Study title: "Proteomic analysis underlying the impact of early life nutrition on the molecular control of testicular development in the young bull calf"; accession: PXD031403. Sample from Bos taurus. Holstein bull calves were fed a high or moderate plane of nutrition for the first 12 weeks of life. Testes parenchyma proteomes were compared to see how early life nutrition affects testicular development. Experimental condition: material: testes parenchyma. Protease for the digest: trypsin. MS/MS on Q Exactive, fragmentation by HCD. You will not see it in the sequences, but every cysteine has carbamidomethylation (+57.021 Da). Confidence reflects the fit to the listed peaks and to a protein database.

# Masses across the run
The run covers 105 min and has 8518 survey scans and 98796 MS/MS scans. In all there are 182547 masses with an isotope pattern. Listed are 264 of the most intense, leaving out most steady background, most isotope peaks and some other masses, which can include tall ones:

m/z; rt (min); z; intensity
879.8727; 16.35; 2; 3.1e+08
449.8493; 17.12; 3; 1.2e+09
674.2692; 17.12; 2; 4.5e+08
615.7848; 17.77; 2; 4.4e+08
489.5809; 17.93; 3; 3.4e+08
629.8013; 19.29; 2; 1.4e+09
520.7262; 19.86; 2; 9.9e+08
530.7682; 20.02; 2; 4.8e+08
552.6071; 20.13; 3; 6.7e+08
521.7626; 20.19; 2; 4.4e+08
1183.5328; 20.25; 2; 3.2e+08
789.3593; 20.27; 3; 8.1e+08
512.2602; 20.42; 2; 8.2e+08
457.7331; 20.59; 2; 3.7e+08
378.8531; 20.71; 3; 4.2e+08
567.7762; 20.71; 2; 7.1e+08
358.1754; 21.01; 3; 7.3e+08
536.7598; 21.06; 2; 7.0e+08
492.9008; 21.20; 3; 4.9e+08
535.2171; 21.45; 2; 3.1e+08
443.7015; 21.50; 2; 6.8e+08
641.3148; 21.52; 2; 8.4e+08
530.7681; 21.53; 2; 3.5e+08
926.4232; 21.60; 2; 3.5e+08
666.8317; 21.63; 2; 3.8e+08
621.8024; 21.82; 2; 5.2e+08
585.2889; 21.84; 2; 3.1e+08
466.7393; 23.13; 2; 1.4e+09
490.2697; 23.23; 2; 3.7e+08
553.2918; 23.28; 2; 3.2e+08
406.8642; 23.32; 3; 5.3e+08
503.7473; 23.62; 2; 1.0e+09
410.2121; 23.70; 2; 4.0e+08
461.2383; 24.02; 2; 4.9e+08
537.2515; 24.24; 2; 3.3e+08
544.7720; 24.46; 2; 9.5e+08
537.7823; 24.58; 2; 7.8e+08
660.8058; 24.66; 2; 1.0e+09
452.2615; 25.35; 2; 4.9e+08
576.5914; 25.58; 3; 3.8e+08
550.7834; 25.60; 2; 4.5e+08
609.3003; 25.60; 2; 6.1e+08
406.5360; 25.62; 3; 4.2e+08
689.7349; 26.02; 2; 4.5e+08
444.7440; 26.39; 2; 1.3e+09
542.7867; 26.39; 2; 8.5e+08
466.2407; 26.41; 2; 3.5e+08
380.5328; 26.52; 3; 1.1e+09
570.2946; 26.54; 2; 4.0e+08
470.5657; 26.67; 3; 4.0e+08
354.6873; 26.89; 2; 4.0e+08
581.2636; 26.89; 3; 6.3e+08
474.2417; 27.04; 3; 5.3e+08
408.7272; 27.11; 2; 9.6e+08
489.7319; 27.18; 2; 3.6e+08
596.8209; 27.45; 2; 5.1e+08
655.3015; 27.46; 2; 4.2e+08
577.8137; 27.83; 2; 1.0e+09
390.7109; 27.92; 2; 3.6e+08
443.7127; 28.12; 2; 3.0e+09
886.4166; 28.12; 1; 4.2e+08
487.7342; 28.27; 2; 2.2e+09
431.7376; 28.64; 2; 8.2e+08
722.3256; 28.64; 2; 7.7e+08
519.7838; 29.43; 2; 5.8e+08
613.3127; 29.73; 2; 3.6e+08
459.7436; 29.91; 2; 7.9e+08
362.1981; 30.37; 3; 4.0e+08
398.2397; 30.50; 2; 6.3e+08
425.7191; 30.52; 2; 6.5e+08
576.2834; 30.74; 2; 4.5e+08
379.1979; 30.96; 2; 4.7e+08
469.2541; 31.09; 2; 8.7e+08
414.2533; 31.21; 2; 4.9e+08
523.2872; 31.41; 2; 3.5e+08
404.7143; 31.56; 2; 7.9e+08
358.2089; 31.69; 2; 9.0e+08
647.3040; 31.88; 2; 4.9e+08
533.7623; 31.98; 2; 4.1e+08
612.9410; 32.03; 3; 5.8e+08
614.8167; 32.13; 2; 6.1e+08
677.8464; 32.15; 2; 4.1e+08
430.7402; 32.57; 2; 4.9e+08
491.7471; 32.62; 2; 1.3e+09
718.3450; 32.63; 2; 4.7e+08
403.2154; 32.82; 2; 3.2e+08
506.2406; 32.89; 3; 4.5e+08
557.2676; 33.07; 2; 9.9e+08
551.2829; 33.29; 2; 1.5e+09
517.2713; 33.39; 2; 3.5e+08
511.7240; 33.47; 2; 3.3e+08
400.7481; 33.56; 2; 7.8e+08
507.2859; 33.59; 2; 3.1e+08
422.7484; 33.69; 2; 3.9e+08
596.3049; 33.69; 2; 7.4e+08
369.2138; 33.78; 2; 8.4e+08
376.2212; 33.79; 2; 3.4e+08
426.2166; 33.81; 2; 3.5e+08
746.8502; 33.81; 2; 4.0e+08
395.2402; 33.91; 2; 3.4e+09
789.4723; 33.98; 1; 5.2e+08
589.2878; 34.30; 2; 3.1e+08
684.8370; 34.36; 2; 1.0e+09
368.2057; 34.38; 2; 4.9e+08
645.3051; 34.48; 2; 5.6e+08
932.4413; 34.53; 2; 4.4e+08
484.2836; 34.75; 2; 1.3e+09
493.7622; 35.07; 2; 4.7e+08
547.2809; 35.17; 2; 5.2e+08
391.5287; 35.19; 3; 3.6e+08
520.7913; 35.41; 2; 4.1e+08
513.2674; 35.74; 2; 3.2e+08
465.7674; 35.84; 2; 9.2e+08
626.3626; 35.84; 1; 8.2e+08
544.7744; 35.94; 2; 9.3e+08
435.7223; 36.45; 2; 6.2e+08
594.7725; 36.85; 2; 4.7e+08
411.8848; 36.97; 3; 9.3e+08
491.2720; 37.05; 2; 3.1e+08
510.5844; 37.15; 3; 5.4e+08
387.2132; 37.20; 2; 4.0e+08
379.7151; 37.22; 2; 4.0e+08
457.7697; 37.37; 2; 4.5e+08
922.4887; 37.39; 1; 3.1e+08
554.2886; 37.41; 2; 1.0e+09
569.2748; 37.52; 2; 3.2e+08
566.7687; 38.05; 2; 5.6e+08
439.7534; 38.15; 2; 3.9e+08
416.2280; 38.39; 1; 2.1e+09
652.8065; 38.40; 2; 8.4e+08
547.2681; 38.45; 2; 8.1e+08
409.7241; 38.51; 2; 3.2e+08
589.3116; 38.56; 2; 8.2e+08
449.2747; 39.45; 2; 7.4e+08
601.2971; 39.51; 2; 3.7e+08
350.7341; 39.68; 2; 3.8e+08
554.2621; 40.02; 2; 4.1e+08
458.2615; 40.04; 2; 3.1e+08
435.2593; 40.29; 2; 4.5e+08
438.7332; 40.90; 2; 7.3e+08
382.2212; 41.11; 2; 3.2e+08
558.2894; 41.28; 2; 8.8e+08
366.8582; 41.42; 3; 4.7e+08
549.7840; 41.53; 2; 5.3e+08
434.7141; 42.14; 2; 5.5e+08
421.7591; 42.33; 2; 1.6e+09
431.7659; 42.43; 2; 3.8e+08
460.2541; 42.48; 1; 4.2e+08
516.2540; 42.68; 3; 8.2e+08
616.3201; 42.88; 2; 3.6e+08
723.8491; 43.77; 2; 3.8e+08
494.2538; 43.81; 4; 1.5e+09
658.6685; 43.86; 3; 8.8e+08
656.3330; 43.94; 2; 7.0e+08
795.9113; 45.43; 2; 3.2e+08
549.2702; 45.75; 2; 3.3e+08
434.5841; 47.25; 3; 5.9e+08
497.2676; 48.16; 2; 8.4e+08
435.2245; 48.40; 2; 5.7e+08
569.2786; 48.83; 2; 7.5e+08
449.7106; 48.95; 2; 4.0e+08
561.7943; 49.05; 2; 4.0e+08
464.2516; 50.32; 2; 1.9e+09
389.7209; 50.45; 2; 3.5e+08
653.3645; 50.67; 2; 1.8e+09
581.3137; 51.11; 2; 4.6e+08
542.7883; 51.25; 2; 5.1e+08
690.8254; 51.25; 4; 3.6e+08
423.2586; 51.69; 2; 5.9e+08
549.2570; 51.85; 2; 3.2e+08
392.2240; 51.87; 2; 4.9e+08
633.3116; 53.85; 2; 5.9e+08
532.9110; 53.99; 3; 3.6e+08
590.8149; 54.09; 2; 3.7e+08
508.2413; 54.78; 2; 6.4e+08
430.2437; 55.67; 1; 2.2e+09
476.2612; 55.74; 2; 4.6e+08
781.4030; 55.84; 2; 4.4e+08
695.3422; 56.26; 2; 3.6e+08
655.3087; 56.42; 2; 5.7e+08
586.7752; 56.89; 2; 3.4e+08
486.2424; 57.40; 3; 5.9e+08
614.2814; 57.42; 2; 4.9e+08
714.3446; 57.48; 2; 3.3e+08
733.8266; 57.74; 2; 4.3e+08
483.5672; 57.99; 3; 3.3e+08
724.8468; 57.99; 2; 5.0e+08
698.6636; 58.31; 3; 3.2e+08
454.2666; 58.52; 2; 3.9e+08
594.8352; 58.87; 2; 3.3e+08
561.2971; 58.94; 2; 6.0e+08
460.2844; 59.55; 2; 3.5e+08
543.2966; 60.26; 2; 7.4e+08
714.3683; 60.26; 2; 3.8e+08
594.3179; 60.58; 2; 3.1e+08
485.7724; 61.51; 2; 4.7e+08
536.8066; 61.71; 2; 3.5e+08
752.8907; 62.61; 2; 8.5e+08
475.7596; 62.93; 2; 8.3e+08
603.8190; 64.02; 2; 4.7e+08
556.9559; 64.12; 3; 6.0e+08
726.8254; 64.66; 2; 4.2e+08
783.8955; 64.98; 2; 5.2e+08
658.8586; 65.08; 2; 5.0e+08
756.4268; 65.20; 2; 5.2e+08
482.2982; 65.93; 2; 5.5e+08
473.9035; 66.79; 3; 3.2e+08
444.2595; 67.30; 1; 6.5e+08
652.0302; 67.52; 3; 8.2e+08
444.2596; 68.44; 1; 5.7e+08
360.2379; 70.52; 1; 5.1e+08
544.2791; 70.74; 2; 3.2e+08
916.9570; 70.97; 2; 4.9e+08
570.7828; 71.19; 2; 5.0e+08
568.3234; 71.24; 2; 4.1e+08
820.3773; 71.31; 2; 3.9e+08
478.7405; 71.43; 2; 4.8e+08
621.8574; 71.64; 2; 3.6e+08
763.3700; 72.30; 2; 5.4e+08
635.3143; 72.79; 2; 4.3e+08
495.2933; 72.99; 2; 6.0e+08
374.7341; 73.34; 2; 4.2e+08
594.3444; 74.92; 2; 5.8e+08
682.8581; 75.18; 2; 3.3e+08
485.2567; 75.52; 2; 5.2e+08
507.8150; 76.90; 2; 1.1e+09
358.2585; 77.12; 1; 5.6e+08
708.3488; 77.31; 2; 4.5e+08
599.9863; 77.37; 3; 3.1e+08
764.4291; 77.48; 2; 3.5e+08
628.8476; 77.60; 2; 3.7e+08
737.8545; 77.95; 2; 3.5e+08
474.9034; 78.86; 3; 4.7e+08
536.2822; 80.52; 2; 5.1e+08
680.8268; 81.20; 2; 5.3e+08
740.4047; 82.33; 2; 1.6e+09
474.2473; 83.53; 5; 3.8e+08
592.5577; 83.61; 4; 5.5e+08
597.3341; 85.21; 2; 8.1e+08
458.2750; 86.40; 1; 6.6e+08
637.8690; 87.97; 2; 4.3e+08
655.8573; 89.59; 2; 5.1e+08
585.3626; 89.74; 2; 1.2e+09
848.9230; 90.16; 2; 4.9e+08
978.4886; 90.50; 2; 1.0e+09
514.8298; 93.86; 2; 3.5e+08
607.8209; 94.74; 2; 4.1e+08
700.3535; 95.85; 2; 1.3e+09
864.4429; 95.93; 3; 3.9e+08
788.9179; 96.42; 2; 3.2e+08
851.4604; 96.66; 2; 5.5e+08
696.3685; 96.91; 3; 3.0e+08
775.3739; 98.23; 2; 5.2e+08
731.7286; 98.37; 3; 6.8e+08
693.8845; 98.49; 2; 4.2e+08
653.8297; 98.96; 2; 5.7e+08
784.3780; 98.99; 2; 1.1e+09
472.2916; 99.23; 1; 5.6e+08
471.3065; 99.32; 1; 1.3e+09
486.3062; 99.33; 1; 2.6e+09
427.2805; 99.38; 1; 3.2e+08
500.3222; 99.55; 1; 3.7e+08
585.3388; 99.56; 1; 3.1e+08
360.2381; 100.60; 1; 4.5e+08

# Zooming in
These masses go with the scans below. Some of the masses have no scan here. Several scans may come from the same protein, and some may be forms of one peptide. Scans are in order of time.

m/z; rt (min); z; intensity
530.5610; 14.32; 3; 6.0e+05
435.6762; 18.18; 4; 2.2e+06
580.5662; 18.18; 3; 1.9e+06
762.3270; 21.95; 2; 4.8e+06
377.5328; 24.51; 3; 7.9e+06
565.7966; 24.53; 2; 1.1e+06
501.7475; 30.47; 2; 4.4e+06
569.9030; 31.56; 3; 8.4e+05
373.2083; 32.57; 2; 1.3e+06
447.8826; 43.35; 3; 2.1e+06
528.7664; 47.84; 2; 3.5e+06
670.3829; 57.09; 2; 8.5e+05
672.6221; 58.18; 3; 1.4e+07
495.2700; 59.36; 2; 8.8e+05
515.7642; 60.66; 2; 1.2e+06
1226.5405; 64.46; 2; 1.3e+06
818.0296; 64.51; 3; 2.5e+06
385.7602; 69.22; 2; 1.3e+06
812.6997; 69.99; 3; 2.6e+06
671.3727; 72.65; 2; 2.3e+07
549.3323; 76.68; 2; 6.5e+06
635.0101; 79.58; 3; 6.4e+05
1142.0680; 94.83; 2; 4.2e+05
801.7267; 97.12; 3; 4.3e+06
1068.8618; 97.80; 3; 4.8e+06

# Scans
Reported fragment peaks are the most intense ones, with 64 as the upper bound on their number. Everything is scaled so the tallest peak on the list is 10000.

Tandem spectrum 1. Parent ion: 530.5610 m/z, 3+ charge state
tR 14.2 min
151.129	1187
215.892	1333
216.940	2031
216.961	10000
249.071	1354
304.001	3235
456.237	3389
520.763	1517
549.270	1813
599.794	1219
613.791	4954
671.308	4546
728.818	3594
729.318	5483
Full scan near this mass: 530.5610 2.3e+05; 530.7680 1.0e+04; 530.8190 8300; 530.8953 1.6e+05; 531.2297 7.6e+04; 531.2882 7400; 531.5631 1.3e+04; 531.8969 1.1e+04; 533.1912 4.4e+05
Best candidate: KDFEPFDFTVDDD (doubtful, 25%)
Peak labels: 249.071 y(2); 613.791 b(10)++; 671.308 b(11)++; 728.818 b(12)++; 729.318 b(12)++ isotope

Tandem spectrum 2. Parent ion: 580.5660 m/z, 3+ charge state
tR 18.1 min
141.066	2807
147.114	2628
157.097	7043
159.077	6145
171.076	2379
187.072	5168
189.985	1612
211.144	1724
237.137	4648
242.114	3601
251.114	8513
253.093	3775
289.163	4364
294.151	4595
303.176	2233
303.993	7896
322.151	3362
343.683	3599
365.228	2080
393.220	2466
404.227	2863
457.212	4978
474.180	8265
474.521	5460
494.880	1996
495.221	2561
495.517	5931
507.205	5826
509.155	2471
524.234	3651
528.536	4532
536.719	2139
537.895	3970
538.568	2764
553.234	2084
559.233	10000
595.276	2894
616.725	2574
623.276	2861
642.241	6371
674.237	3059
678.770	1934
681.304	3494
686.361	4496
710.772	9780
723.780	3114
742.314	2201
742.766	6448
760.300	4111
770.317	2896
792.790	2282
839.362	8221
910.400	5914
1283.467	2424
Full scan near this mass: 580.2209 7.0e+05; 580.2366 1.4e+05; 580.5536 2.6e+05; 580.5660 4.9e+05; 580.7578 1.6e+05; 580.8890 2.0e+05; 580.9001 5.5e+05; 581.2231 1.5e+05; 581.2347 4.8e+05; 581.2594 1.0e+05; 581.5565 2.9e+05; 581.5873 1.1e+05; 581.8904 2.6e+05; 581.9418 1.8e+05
Best candidate: GVVHDDM(+15.99)ECSHYM(+15.99)K (confident, 99%)
Peak labels: 147.114 y(1); 157.097 b(2); 294.151 y(2); 365.228 a(4); 393.220 b(4); 457.212 y(3); 495.517 y(11)+++; 528.536 y(12)+++; 559.233 parent-CH4SO+++; 616.725 y(9)++; 623.276 b(6); 642.241 b(11)++; 674.237 y(10)++; 681.304 y(5); 710.772 y(11)-CH4SO++; 723.780 b(12)++; 742.766 y(11)++; 770.317 b(7); 1283.467 b(11)

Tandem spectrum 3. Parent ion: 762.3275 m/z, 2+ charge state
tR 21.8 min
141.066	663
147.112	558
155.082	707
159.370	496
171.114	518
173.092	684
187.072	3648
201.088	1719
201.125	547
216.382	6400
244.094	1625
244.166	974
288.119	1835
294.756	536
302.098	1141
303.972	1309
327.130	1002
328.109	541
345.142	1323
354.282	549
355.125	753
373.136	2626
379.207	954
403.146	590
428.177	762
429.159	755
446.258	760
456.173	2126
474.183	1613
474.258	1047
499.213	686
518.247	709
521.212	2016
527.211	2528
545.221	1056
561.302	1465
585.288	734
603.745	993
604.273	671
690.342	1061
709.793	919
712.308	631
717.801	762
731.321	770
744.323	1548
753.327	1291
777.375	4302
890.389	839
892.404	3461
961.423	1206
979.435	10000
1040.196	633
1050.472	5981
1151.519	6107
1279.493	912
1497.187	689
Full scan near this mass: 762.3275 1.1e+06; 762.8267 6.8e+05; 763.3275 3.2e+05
Best candidate: ADGETASDSESRVEA (confident, 99%)
Peak labels: 155.082 int. TA-H2O; 173.092 int. TA; 187.072 b(2); 201.088 y(2)-H2O; 244.094 b(3); 288.119 int. GET; 302.098 int. DGE; 345.142 a(4); 355.125 b(4)-H2O; 373.136 b(4); 403.146 int. DGET; 456.173 b(5)-H2O; 474.183 b(5); 527.211 b(6)-H2O; 545.221 b(6); 561.302 y(5); 603.745 b(12)++; 690.342 y(6); 717.801 b(14)++; 753.327 parent-H2O++; 777.375 y(7); 892.404 y(8); 961.423 y(9)-H2O; 979.435 y(9); 1050.472 y(10); 1151.519 y(11)

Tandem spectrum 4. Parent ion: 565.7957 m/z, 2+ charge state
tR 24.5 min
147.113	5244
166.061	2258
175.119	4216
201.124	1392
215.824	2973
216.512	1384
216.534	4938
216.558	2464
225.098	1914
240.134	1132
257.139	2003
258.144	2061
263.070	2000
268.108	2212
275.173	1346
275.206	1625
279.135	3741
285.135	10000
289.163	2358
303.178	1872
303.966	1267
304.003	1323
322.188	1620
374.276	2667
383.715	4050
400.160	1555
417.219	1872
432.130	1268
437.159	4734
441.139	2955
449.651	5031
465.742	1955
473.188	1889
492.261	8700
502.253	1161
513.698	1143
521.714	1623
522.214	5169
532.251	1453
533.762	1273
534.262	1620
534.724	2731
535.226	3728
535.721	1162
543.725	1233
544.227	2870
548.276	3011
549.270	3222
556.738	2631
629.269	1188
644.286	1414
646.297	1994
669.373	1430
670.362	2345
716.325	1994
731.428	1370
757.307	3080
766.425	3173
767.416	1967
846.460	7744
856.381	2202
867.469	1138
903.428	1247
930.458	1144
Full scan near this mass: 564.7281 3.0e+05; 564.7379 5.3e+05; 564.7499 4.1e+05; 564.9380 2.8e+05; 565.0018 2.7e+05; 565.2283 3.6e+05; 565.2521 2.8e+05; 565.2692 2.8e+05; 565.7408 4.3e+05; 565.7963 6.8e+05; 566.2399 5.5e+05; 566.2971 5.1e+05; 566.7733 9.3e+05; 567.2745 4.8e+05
Best candidate: FHDIEDVKK (confident, 99%)
Peak labels: 147.113 y(1); 257.139 a(2); 275.206 y(2); 285.135 b(2); 374.276 y(3); 400.160 b(3); 473.188 int. DIED; 492.261 y(8)++; 731.428 y(6); 757.307 b(6); 846.460 y(7); 856.381 b(7)

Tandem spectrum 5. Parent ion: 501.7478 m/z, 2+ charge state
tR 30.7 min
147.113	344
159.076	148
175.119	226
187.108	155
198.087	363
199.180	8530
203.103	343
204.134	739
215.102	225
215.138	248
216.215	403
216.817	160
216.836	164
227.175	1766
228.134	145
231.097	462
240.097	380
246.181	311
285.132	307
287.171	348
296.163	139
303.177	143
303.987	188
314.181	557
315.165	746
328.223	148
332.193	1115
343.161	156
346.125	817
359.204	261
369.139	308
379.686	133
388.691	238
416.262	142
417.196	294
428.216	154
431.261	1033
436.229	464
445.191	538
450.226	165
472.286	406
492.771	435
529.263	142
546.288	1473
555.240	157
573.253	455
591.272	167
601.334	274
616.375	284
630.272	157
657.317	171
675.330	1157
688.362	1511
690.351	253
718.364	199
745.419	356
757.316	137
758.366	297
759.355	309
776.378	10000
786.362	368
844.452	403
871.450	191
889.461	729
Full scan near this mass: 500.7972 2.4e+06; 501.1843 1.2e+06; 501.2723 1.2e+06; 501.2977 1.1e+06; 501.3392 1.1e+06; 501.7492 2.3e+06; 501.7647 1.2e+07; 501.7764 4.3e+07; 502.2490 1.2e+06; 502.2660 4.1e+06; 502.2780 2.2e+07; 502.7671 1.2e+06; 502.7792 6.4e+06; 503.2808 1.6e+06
Relative to scan 4, this peptide measures about 128.10 Da lighter. Recurring here: that scan's b(2), b(6) and y(1). Shifted by that mass, divided by the ion's charge: scan 4's y(3) to 246.181 (y(2) here), y(7) to 718.364 (y(6) here), y(8)++ to 428.216 (y(7)++ here).
Best candidate: FHDIEDVK (fairly confident, 90%)
Peak labels: 147.113 y(1); 246.181 y(2); 285.132 b(2); 428.216 y(7)++; 718.364 y(6); 757.316 b(6)
Likely interfering peptide: LITEDVQGK (2+), giving 204.134 y(2); 227.175 b(2); 328.223 b(3); 332.193 y(3); 431.261 y(4); 546.288 y(5); 675.330 y(6); 776.378 y(7); 889.461 y(8)

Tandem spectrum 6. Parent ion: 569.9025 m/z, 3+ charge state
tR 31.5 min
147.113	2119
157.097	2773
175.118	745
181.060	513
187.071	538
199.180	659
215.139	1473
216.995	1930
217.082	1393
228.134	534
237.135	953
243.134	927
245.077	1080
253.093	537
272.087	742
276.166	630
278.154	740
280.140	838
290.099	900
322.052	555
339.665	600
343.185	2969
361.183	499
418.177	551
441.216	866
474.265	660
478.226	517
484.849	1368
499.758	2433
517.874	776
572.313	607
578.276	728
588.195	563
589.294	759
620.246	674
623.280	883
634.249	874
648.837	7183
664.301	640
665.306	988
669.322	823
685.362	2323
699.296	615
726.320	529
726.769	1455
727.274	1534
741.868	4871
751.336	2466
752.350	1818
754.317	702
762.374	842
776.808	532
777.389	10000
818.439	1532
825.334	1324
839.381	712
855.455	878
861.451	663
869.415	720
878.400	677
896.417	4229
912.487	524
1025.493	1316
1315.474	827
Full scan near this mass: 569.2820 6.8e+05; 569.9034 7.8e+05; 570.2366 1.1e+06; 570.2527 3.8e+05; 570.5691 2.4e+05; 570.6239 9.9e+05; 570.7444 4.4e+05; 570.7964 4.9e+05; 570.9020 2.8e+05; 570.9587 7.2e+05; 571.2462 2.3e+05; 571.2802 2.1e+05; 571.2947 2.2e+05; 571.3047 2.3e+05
Relative to scan 2, this peptide measures about 31.99 Da lighter. Shared peaks include that scan's b(2), b(6) and y(1). Shifted by that mass, divided by the ion's charge: scan 2's y(11)++ to 726.769, y(11)+++ to 484.849, y(12)+++ to 517.874.
Best candidate: GVVHDDMECSHYMK (confident, 99%)
Peak labels: 147.113 y(1); 157.097 b(2); 278.154 y(2); 441.216 y(3); 484.849 y(11)+++; 517.874 y(12)+++; 578.276 y(4); 623.280 b(6); 634.249 b(11)++; 665.306 y(5); 726.320 a(7); 726.769 y(11)++; 727.274 y(11)++ isotope; 754.317 b(7); 825.334 y(6); 1315.474 y(10)

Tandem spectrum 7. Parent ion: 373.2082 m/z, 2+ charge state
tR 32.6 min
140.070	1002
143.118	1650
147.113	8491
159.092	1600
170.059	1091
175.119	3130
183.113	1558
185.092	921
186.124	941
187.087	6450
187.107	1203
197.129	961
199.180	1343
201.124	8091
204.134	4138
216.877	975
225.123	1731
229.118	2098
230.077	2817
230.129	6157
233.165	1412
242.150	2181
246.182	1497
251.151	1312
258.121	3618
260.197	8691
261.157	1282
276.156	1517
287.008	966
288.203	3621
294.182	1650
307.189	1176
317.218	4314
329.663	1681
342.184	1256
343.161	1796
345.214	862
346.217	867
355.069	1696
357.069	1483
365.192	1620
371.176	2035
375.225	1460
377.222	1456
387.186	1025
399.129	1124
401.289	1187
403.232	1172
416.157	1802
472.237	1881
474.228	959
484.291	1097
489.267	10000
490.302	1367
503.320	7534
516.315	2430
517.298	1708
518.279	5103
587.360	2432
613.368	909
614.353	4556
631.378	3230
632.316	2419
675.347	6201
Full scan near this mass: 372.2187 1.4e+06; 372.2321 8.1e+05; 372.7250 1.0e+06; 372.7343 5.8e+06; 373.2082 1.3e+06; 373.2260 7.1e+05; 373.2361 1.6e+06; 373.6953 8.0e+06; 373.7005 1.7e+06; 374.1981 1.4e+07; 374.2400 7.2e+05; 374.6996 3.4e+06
Best candidate: no peptide assigned

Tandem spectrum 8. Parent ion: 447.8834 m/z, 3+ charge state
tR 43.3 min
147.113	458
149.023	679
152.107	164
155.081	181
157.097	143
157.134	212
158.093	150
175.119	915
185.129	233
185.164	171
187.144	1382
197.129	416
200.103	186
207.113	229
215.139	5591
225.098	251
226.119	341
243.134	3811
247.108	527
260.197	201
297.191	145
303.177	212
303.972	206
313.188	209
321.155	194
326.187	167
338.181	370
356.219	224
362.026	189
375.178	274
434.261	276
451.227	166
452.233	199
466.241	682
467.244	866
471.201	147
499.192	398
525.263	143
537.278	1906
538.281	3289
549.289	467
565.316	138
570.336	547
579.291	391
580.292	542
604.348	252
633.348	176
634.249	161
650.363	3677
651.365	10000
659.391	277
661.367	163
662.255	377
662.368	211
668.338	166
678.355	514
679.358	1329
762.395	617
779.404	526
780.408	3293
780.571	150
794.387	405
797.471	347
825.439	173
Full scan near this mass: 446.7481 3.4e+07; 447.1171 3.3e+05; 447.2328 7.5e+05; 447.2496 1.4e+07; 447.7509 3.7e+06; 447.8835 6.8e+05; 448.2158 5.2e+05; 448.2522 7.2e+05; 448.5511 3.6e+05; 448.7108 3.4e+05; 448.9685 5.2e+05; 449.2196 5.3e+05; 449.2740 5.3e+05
Best candidate: EYSHYLDSSLK (fairly confident, 90%)
Peak labels: 147.113 y(1); 260.197 y(2); 434.261 y(4); 499.192 b(4)-H2O; 525.263 y(9)++; 549.289 y(5); 662.255 b(5)-H2O; 662.368 y(6); 825.439 y(7)

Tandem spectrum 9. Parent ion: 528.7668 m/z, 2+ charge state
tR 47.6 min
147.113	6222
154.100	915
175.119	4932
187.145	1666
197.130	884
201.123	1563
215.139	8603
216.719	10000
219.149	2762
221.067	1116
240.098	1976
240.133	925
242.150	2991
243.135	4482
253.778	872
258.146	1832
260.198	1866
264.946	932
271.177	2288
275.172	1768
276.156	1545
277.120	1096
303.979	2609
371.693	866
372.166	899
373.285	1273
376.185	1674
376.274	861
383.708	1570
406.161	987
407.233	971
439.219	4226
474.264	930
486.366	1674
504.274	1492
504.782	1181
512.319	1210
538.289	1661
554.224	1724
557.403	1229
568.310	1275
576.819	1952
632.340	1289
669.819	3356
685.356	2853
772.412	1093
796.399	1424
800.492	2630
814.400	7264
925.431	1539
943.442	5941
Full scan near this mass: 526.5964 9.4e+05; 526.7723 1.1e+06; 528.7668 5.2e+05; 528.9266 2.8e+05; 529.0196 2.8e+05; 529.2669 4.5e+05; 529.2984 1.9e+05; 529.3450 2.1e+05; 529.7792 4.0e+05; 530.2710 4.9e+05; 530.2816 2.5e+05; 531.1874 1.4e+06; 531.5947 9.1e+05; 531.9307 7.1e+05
Best candidate: IEEFVYEK (confident, 99%)
Peak labels: 147.113 y(1); 215.139 a(2); 243.135 b(2); 258.146 y(2)-H2O; 276.156 y(2); 277.120 int. EF; 376.185 int. EFV; 406.161 int. EEF; 439.219 y(3); 538.289 y(4); 685.356 y(5); 814.400 y(6); 925.431 y(7)-H2O; 943.442 y(7)

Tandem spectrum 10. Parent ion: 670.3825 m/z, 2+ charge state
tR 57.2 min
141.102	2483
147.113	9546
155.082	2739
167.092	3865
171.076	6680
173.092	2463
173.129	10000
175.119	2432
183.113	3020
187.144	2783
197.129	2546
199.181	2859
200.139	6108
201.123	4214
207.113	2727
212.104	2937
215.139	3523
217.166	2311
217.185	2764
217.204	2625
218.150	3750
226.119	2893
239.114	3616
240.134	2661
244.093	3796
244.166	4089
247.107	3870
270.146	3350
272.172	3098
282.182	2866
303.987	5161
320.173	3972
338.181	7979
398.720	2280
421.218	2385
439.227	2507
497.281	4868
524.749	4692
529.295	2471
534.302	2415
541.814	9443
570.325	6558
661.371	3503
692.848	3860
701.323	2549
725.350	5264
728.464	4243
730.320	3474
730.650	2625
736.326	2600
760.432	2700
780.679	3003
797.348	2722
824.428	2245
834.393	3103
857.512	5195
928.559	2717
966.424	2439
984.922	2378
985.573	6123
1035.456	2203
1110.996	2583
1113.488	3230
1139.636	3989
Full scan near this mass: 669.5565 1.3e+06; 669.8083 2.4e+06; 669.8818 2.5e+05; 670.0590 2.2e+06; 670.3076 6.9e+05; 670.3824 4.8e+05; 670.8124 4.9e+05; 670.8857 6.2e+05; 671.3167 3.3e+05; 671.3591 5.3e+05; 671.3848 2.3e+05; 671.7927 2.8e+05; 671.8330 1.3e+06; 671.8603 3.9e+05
Best candidate: VTGPGAEAVQIVAK (confident, 99%)
Peak labels: 147.113 y(1); 173.129 a(2); 183.113 b(2)-H2O; 200.139 y(2)-H2O; 201.123 b(2); 212.104 int. GPG; 218.150 y(2); 226.119 int. PGA; 240.134 b(3)-H2O; 541.814 y(11)++; 570.325 y(12)++; 661.371 parent-H2O++; 728.464 y(7); 857.512 y(8); 928.559 y(9); 985.573 y(10); 1139.636 y(12)

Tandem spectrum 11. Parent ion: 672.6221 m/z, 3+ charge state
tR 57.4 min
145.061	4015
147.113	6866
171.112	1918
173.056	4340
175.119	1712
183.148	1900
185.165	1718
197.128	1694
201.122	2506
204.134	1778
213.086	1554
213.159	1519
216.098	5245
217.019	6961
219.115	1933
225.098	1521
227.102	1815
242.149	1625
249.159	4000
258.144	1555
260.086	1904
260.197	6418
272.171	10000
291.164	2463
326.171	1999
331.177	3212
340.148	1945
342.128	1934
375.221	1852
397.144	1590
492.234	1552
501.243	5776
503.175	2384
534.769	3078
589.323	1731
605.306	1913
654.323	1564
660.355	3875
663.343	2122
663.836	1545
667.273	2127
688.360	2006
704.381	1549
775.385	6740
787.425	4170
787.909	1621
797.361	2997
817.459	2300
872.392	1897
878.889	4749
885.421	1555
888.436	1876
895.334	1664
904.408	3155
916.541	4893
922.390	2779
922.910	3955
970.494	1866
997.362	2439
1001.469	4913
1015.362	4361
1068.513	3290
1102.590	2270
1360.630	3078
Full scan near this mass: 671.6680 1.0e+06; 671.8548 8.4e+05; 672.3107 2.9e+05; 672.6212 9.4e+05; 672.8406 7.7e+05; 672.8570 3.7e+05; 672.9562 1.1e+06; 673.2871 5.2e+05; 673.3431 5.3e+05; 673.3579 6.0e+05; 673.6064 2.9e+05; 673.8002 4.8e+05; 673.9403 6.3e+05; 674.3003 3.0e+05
Best candidate: DGSGDSHPDFPEDADVDLK (confident, 99%)
Peak labels: 145.061 a(2); 147.113 y(1); 173.056 b(2); 260.086 b(3); 260.197 y(2); 342.128 int. PED; 375.221 y(3); 397.144 int. GDSH; 492.234 y(9)-H2O++; 501.243 y(9)++; 589.323 y(5); 660.355 y(6); 775.385 y(7); 878.889 y(16)++; 922.390 y(17)++; 997.362 b(10)-H2O; 1001.469 y(9); 1015.362 b(10); 1360.630 y(12)

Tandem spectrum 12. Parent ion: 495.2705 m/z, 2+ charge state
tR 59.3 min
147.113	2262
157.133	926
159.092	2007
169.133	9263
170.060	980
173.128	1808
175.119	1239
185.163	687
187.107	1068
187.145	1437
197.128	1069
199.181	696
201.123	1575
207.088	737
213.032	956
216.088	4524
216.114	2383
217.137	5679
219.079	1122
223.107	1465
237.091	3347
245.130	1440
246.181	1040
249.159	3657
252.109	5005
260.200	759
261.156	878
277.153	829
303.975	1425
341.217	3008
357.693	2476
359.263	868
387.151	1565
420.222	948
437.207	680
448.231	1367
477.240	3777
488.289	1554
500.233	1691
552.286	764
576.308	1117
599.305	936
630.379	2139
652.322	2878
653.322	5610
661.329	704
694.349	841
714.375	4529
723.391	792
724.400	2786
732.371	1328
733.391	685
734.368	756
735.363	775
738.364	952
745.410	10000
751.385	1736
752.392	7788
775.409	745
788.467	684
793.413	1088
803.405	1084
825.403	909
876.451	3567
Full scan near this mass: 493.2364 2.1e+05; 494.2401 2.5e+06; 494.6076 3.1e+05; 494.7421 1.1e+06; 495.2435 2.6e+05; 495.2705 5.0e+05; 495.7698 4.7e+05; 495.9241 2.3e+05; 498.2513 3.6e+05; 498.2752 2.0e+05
Best candidate: LMDAAELVK (confident, 99%)
Peak labels: 147.113 y(1); 217.137 a(2); 245.130 b(2); 246.181 y(2); 359.263 y(3); 387.151 int. DAAE; 630.379 y(6); 745.410 y(7); 876.451 y(8)

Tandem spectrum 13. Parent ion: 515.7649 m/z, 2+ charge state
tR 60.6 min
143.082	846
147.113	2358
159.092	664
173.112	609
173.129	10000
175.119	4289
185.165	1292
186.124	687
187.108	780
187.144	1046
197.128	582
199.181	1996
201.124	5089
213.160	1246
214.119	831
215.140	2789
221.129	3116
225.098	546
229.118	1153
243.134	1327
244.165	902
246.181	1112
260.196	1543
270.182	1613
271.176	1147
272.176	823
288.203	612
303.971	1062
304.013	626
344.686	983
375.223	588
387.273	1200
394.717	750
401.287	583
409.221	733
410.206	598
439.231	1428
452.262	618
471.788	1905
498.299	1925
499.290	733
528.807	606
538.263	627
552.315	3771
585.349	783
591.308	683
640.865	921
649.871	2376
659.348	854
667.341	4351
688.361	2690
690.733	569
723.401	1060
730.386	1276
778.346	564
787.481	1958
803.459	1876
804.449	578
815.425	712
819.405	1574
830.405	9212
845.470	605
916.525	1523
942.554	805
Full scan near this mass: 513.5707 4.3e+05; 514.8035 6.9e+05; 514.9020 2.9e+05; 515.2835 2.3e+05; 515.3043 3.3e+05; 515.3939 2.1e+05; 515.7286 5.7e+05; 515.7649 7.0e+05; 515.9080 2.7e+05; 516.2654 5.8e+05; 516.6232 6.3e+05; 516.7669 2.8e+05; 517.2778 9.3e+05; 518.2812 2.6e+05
Best candidate: SLYDLYTR (confident, 99%)
Peak labels: 173.129 a(2); 175.119 y(1); 201.124 b(2); 439.231 y(3); 552.315 y(4); 667.341 y(5); 830.405 y(6)

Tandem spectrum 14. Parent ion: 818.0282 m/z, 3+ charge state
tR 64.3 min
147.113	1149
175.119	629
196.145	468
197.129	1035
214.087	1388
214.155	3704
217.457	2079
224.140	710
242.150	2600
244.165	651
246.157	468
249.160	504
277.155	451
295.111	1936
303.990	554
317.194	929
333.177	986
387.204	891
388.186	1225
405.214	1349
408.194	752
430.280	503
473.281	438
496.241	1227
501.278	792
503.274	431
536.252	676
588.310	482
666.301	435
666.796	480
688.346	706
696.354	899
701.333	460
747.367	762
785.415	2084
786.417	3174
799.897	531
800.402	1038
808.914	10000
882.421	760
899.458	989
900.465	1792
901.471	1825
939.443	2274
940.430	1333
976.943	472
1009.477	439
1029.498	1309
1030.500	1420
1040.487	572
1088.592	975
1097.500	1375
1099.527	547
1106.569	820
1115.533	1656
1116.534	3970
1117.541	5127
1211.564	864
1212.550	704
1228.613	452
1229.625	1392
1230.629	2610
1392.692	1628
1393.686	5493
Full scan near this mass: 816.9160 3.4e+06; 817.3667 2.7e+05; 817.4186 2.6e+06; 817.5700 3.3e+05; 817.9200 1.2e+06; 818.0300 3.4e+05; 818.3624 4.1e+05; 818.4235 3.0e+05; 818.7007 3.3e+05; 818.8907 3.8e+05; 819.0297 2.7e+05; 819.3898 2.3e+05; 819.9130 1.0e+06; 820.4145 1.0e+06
Best candidate: FM(+15.99)IQGGDFSNQNGTGGESIYGEK (fairly confident, 90%)
Peak labels: 147.113 y(1); 295.111 b(2); 333.177 y(3); 408.194 b(3); 496.241 y(4); 536.252 b(4); 696.354 y(6); 882.421 y(8); 939.443 y(9); 1040.487 y(10); 1097.500 y(11); 1211.564 y(12)

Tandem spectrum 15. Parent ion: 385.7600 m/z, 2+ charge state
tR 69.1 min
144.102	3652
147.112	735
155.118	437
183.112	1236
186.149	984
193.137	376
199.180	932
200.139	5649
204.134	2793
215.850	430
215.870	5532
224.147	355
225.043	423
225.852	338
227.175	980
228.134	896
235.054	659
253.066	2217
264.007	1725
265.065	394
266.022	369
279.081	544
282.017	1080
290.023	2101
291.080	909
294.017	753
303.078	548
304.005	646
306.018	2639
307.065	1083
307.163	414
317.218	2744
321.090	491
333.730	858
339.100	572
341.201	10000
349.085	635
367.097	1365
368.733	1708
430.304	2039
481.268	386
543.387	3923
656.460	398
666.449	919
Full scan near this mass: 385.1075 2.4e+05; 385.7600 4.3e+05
Best candidate: NLLLLGK (fairly confident, 95%)
Peak labels: 147.112 y(1); 200.139 a(2); 204.134 y(2); 228.134 b(2); 317.218 y(3); 430.304 y(4); 543.387 y(5)

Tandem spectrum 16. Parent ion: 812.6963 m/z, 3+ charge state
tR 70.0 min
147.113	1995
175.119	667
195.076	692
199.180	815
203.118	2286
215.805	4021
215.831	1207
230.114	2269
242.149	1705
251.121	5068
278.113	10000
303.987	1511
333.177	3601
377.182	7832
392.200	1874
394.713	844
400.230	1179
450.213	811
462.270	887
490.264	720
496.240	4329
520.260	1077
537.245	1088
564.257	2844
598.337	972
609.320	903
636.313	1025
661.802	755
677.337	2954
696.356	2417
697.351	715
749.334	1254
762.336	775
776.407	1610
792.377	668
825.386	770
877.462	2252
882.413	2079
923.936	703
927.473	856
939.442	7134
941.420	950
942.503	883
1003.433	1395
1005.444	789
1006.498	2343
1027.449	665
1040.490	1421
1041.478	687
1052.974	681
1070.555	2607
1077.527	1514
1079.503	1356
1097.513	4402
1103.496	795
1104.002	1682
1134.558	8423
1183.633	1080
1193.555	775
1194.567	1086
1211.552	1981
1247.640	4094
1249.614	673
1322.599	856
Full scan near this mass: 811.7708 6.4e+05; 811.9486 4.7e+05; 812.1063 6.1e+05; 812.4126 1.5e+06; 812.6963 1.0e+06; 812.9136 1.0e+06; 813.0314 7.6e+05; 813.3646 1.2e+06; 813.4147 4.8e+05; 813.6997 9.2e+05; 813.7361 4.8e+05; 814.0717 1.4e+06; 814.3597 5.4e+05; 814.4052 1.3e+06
Relative to scan 14, this peptide measures about 16.00 Da lighter. The peaks in common include scan 14's y(3), y(4), y(6), y(8), y(9), y(10), y(11) and y(12). Shifted by that mass: that scan's b(3) to 392.200, b(4) to 520.260.
Best candidate: FMIQGGDFSNQNGTGGESIYGEK (confident, 99%)
Peak labels: 147.113 y(1); 251.121 a(2); 333.177 y(3); 392.200 b(3); 496.240 y(4); 520.260 b(4); 609.320 y(5); 661.802 y(13)-NH3++; 696.356 y(6); 749.334 b(7); 762.336 y(15)-NH3++; 882.413 y(8); 939.442 y(9); 1040.490 y(10); 1097.513 y(11); 1211.552 y(12)
Likely interfering peptide: YNVLGAETVLNQM(+15.99)R (2+), giving 175.119 y(1); 278.113 b(2); 377.182 b(3); 450.213 y(3); 490.264 b(4); 564.257 y(4); 677.337 y(5); 776.407 y(6); 1006.498 y(8); 1134.558 y(10); 1247.640 y(11)

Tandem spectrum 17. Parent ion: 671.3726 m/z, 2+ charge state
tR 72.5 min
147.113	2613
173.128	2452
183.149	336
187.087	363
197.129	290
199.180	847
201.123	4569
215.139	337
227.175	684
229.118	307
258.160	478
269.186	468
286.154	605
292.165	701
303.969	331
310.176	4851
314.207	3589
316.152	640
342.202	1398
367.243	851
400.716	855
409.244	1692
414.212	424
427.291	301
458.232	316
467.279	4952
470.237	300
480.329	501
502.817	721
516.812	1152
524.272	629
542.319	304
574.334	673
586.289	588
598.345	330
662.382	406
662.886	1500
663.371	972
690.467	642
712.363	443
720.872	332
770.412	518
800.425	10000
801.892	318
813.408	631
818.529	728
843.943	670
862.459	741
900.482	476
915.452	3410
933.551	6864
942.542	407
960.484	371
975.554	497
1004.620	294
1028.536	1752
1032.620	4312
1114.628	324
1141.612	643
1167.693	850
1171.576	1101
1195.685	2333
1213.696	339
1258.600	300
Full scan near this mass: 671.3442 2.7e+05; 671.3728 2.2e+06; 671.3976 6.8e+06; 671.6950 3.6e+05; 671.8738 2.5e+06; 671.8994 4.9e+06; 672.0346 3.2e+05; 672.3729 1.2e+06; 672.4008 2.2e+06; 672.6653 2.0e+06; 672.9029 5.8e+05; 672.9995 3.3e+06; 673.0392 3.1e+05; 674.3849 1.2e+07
Best candidate: SLLLDPETGQLR (fairly confident, 90%)
Peak labels: 173.128 a(2); 201.123 b(2); 314.207 b(3); 342.202 int. LLD; 400.716 y(7)++; 427.291 b(4); 458.232 y(8)++; 542.319 b(5); 574.334 y(5); 800.425 y(7); 915.452 y(8); 1028.536 y(9); 1141.612 y(10)

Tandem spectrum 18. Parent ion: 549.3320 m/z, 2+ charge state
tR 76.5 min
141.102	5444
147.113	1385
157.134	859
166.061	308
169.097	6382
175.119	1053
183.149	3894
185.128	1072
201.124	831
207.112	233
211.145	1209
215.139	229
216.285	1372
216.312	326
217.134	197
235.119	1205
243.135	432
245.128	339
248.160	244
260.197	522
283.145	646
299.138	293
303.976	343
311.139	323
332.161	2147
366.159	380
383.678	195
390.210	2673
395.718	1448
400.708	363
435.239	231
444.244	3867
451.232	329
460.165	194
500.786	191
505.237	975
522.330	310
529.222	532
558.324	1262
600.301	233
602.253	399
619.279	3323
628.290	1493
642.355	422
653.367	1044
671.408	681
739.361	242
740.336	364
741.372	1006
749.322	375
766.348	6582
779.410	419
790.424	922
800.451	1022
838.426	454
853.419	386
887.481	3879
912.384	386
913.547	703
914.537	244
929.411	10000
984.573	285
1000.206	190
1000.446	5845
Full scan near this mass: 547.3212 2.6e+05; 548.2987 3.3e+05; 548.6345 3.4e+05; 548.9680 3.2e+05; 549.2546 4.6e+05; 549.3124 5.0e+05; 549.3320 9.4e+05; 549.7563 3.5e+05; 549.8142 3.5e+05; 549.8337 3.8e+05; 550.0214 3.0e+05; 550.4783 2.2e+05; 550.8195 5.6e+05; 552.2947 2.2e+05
Best candidate: LALELPNVTK (fairly confident, 90%)
Peak labels: 147.113 y(1); 157.134 a(2); 185.128 b(2); 248.160 y(2); 444.244 y(4)-NH3; 522.330 b(5)-H2O; 558.324 y(5); 671.408 y(6); 800.451 y(7); 984.573 y(9)

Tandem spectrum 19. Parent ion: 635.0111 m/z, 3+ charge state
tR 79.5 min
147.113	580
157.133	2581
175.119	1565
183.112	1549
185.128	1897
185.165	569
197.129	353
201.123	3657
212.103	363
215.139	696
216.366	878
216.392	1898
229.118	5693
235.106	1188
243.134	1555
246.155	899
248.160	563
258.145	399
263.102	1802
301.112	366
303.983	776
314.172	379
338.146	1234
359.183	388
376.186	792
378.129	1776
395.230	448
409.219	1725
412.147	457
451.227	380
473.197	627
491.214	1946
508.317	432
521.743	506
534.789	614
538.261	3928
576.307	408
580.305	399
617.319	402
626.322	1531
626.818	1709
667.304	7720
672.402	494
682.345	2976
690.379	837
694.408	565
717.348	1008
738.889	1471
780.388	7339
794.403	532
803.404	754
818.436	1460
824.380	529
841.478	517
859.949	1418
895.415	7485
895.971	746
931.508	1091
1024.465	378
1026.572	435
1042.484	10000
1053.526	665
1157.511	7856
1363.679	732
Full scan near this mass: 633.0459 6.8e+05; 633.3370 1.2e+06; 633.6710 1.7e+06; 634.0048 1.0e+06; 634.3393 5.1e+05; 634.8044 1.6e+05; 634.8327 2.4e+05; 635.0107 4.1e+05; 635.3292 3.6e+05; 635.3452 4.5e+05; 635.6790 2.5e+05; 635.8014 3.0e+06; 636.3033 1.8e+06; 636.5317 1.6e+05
Relative to scan 18, this peptide measures about 805.36 Da heavier. Recurring here: scan 18's b(2) and y(1). Shifted by that mass: that scan's y(2) to 1053.526 (y(9) here), y(5) to 1363.679 (y(12) here).
Best candidate: LALELPNVTKEDSAFQK (fairly confident, 90%)
Peak labels: 147.113 y(1); 157.133 a(2); 185.128 b(2); 258.145 y(2)-NH3; 580.305 y(5); 682.345 y(12)++; 738.889 y(13)++; 794.403 y(14)-H2O++; 803.404 y(14)++; 824.380 y(7); 859.949 y(15)++; 1053.526 y(9); 1363.679 y(12)
Likely interfering peptide: IDFDLEEYAR (2+), giving 175.119 y(1); 229.118 b(2); 246.155 y(2); 376.186 b(3); 409.219 y(3); 491.214 b(4); 538.261 y(4); 667.304 y(5); 780.388 y(6); 895.415 y(7); 1042.484 y(8); 1157.511 y(9)

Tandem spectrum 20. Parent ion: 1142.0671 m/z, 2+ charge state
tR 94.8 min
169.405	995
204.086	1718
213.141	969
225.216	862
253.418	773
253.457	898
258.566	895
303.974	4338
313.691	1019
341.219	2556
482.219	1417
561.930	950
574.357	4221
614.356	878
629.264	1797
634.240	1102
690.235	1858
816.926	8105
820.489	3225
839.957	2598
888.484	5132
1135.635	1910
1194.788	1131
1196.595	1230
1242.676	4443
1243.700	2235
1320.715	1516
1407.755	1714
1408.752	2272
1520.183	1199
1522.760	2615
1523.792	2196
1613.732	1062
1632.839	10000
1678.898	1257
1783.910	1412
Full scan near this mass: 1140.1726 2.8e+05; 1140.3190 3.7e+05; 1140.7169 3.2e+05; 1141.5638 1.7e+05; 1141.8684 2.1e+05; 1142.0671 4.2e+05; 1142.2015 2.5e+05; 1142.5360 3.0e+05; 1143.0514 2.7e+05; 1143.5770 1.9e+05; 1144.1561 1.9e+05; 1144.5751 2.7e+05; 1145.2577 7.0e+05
Best candidate: ELEQM(+15.99)LDSGQSEVFVSNILK isolated at M+1 (fairly confident, 90%)
Peak labels: 341.219 int. NIL; 482.219 b(4)-H2O; 574.357 y(5); 629.264 b(5)-H2O; 820.489 y(7); 1135.635 y(10); 1320.715 y(12); 1407.755 y(13); 1408.752 y(13) isotope; 1522.760 y(14)

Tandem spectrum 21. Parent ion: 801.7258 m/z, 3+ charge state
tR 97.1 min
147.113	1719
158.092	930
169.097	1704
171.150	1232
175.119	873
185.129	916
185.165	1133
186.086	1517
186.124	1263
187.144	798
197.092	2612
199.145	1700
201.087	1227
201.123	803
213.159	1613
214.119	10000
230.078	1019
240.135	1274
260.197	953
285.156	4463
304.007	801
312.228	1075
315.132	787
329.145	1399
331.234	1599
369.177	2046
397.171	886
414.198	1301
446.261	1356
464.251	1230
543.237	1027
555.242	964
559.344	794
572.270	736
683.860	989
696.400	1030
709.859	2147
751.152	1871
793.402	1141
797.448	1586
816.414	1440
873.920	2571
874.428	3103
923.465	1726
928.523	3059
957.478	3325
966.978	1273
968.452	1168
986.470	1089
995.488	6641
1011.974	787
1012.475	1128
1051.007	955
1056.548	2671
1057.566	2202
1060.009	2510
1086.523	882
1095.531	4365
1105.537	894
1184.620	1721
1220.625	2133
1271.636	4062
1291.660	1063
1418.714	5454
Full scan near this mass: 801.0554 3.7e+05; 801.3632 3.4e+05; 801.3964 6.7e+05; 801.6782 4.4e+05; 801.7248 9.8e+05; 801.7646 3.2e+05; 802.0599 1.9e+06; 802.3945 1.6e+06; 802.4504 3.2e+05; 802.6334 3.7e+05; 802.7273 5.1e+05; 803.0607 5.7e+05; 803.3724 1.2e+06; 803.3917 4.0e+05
Best candidate: VNAEGSVDNVFSQVCTHLDALK (confident, 99%)
Peak labels: 147.113 y(1); 158.092 int. NA-CO; 185.129 int. AL; 186.086 int. NA; 186.124 a(2); 197.092 b(2)-NH3; 201.087 int. AE; 214.119 b(2); 230.078 int. DN; 260.197 y(2); 285.156 b(3); 315.132 int. NAE; 329.145 int. VDN; 331.234 y(3); 397.171 b(4)-NH3; 414.198 b(4); 446.261 y(4); 559.344 y(5); 696.400 y(6); 709.859 y(12)++; 797.448 y(7); 816.414 y(14)++; 873.920 y(15)++; 874.428 y(15)++ isotope; 923.465 y(16)++; 957.478 y(8); 966.978 y(17)++; 995.488 y(18)++; 1051.007 y(19)-H2O++; 1056.548 y(9); 1060.009 y(19)++; 1086.523 y(20)-H2O++; 1095.531 y(20)++; 1184.620 y(10); 1271.636 y(11); 1418.714 y(12)

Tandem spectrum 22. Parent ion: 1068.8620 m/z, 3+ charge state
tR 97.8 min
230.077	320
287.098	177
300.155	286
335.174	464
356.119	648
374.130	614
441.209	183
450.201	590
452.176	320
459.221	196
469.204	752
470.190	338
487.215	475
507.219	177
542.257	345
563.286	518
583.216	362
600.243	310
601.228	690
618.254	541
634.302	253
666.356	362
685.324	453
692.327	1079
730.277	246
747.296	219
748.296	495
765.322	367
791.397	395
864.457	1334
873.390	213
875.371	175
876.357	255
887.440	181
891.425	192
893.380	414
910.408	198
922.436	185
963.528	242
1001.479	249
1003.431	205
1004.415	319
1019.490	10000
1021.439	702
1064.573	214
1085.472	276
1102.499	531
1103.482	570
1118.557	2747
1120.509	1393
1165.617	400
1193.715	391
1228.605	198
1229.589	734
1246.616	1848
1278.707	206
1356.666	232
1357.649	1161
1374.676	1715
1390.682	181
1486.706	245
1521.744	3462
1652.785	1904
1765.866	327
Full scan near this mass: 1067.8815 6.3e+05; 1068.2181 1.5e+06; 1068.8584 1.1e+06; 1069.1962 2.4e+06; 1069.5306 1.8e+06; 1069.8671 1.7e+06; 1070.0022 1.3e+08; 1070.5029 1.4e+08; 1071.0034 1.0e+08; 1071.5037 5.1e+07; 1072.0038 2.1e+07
Best candidate: EGLLSMANAGSNTNGSQFFITTVPTPHLDGK (fairly confident, 90%)
Peak labels: 300.155 b(3); 666.356 y(6); 864.457 y(8); 963.528 y(9); 1064.573 y(10); 1165.617 y(11); 1278.707 y(12)

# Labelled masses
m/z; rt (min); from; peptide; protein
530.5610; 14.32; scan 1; KDFEPFDFTVDDD (only a guess); CWF19L1, if the peptide is right
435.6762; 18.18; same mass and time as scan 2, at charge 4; GVVHDDM(+15.99)ECSHYM(+15.99)K; METAP2
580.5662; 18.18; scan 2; GVVHDDM(+15.99)ECSHYM(+15.99)K; METAP2
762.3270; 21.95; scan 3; ADGETASDSESRVEA; CDS2
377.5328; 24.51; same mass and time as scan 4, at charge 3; FHDIEDVKK; PPA2
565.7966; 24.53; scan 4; FHDIEDVKK; PPA2
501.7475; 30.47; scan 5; FHDIEDVK; PPA2
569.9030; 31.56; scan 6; GVVHDDMECSHYMK; METAP2
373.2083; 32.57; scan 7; no label; -
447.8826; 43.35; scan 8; EYSHYLDSSLK; POLI
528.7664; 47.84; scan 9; IEEFVYEK; SH3GLB1
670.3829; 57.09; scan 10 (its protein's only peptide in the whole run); VTGPGAEAVQIVAK; PHF21A (rests on one peptide)
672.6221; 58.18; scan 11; DGSGDSHPDFPEDADVDLK; PPID
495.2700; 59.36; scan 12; LMDAAELVK; CWF19L1
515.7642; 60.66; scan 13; SLYDLYTR; EXOC5
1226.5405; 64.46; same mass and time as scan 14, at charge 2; FM(+15.99)IQGGDFSNQNGTGGESIYGEK; PPID
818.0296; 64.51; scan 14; FM(+15.99)IQGGDFSNQNGTGGESIYGEK; PPID
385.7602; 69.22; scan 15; NLLLLGK; RMDN1
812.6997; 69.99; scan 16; FMIQGGDFSNQNGTGGESIYGEK; PPID
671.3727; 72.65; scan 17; SLLLDPETGQLR; PLBD2
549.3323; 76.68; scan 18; LALELPNVTK; RMDN3
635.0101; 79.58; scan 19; LALELPNVTKEDSAFQK; RMDN3
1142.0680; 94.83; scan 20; ELEQM(+15.99)LDSGQSEVFVSNILK isolated at M+1; STX4
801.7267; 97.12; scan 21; VNAEGSVDNVFSQVCTHLDALK; AK1
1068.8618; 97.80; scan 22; EGLLSMANAGSNTNGSQFFITTVPTPHLDGK; PPID

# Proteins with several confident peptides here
- Scans 4 and 5: 2 peptides of inorganic diphosphatase (PPA2, A0A3Q1LXA8). These scans cover residues 225-233 of its 342 residues.
- Scans 11, 14, 16 and 22: 3 peptides of Peptidyl-prolyl cis-trans isomerase D (PPID, P26882). These scans cover residues 80-102, 115-145 and 196-214 of its 370 residues.
- Scans 18 and 19: 2 peptides of Regulator of microtubule dynamics protein 3 (RMDN3, Q1JQC5). These scans cover residues 444-460 of its 471 residues.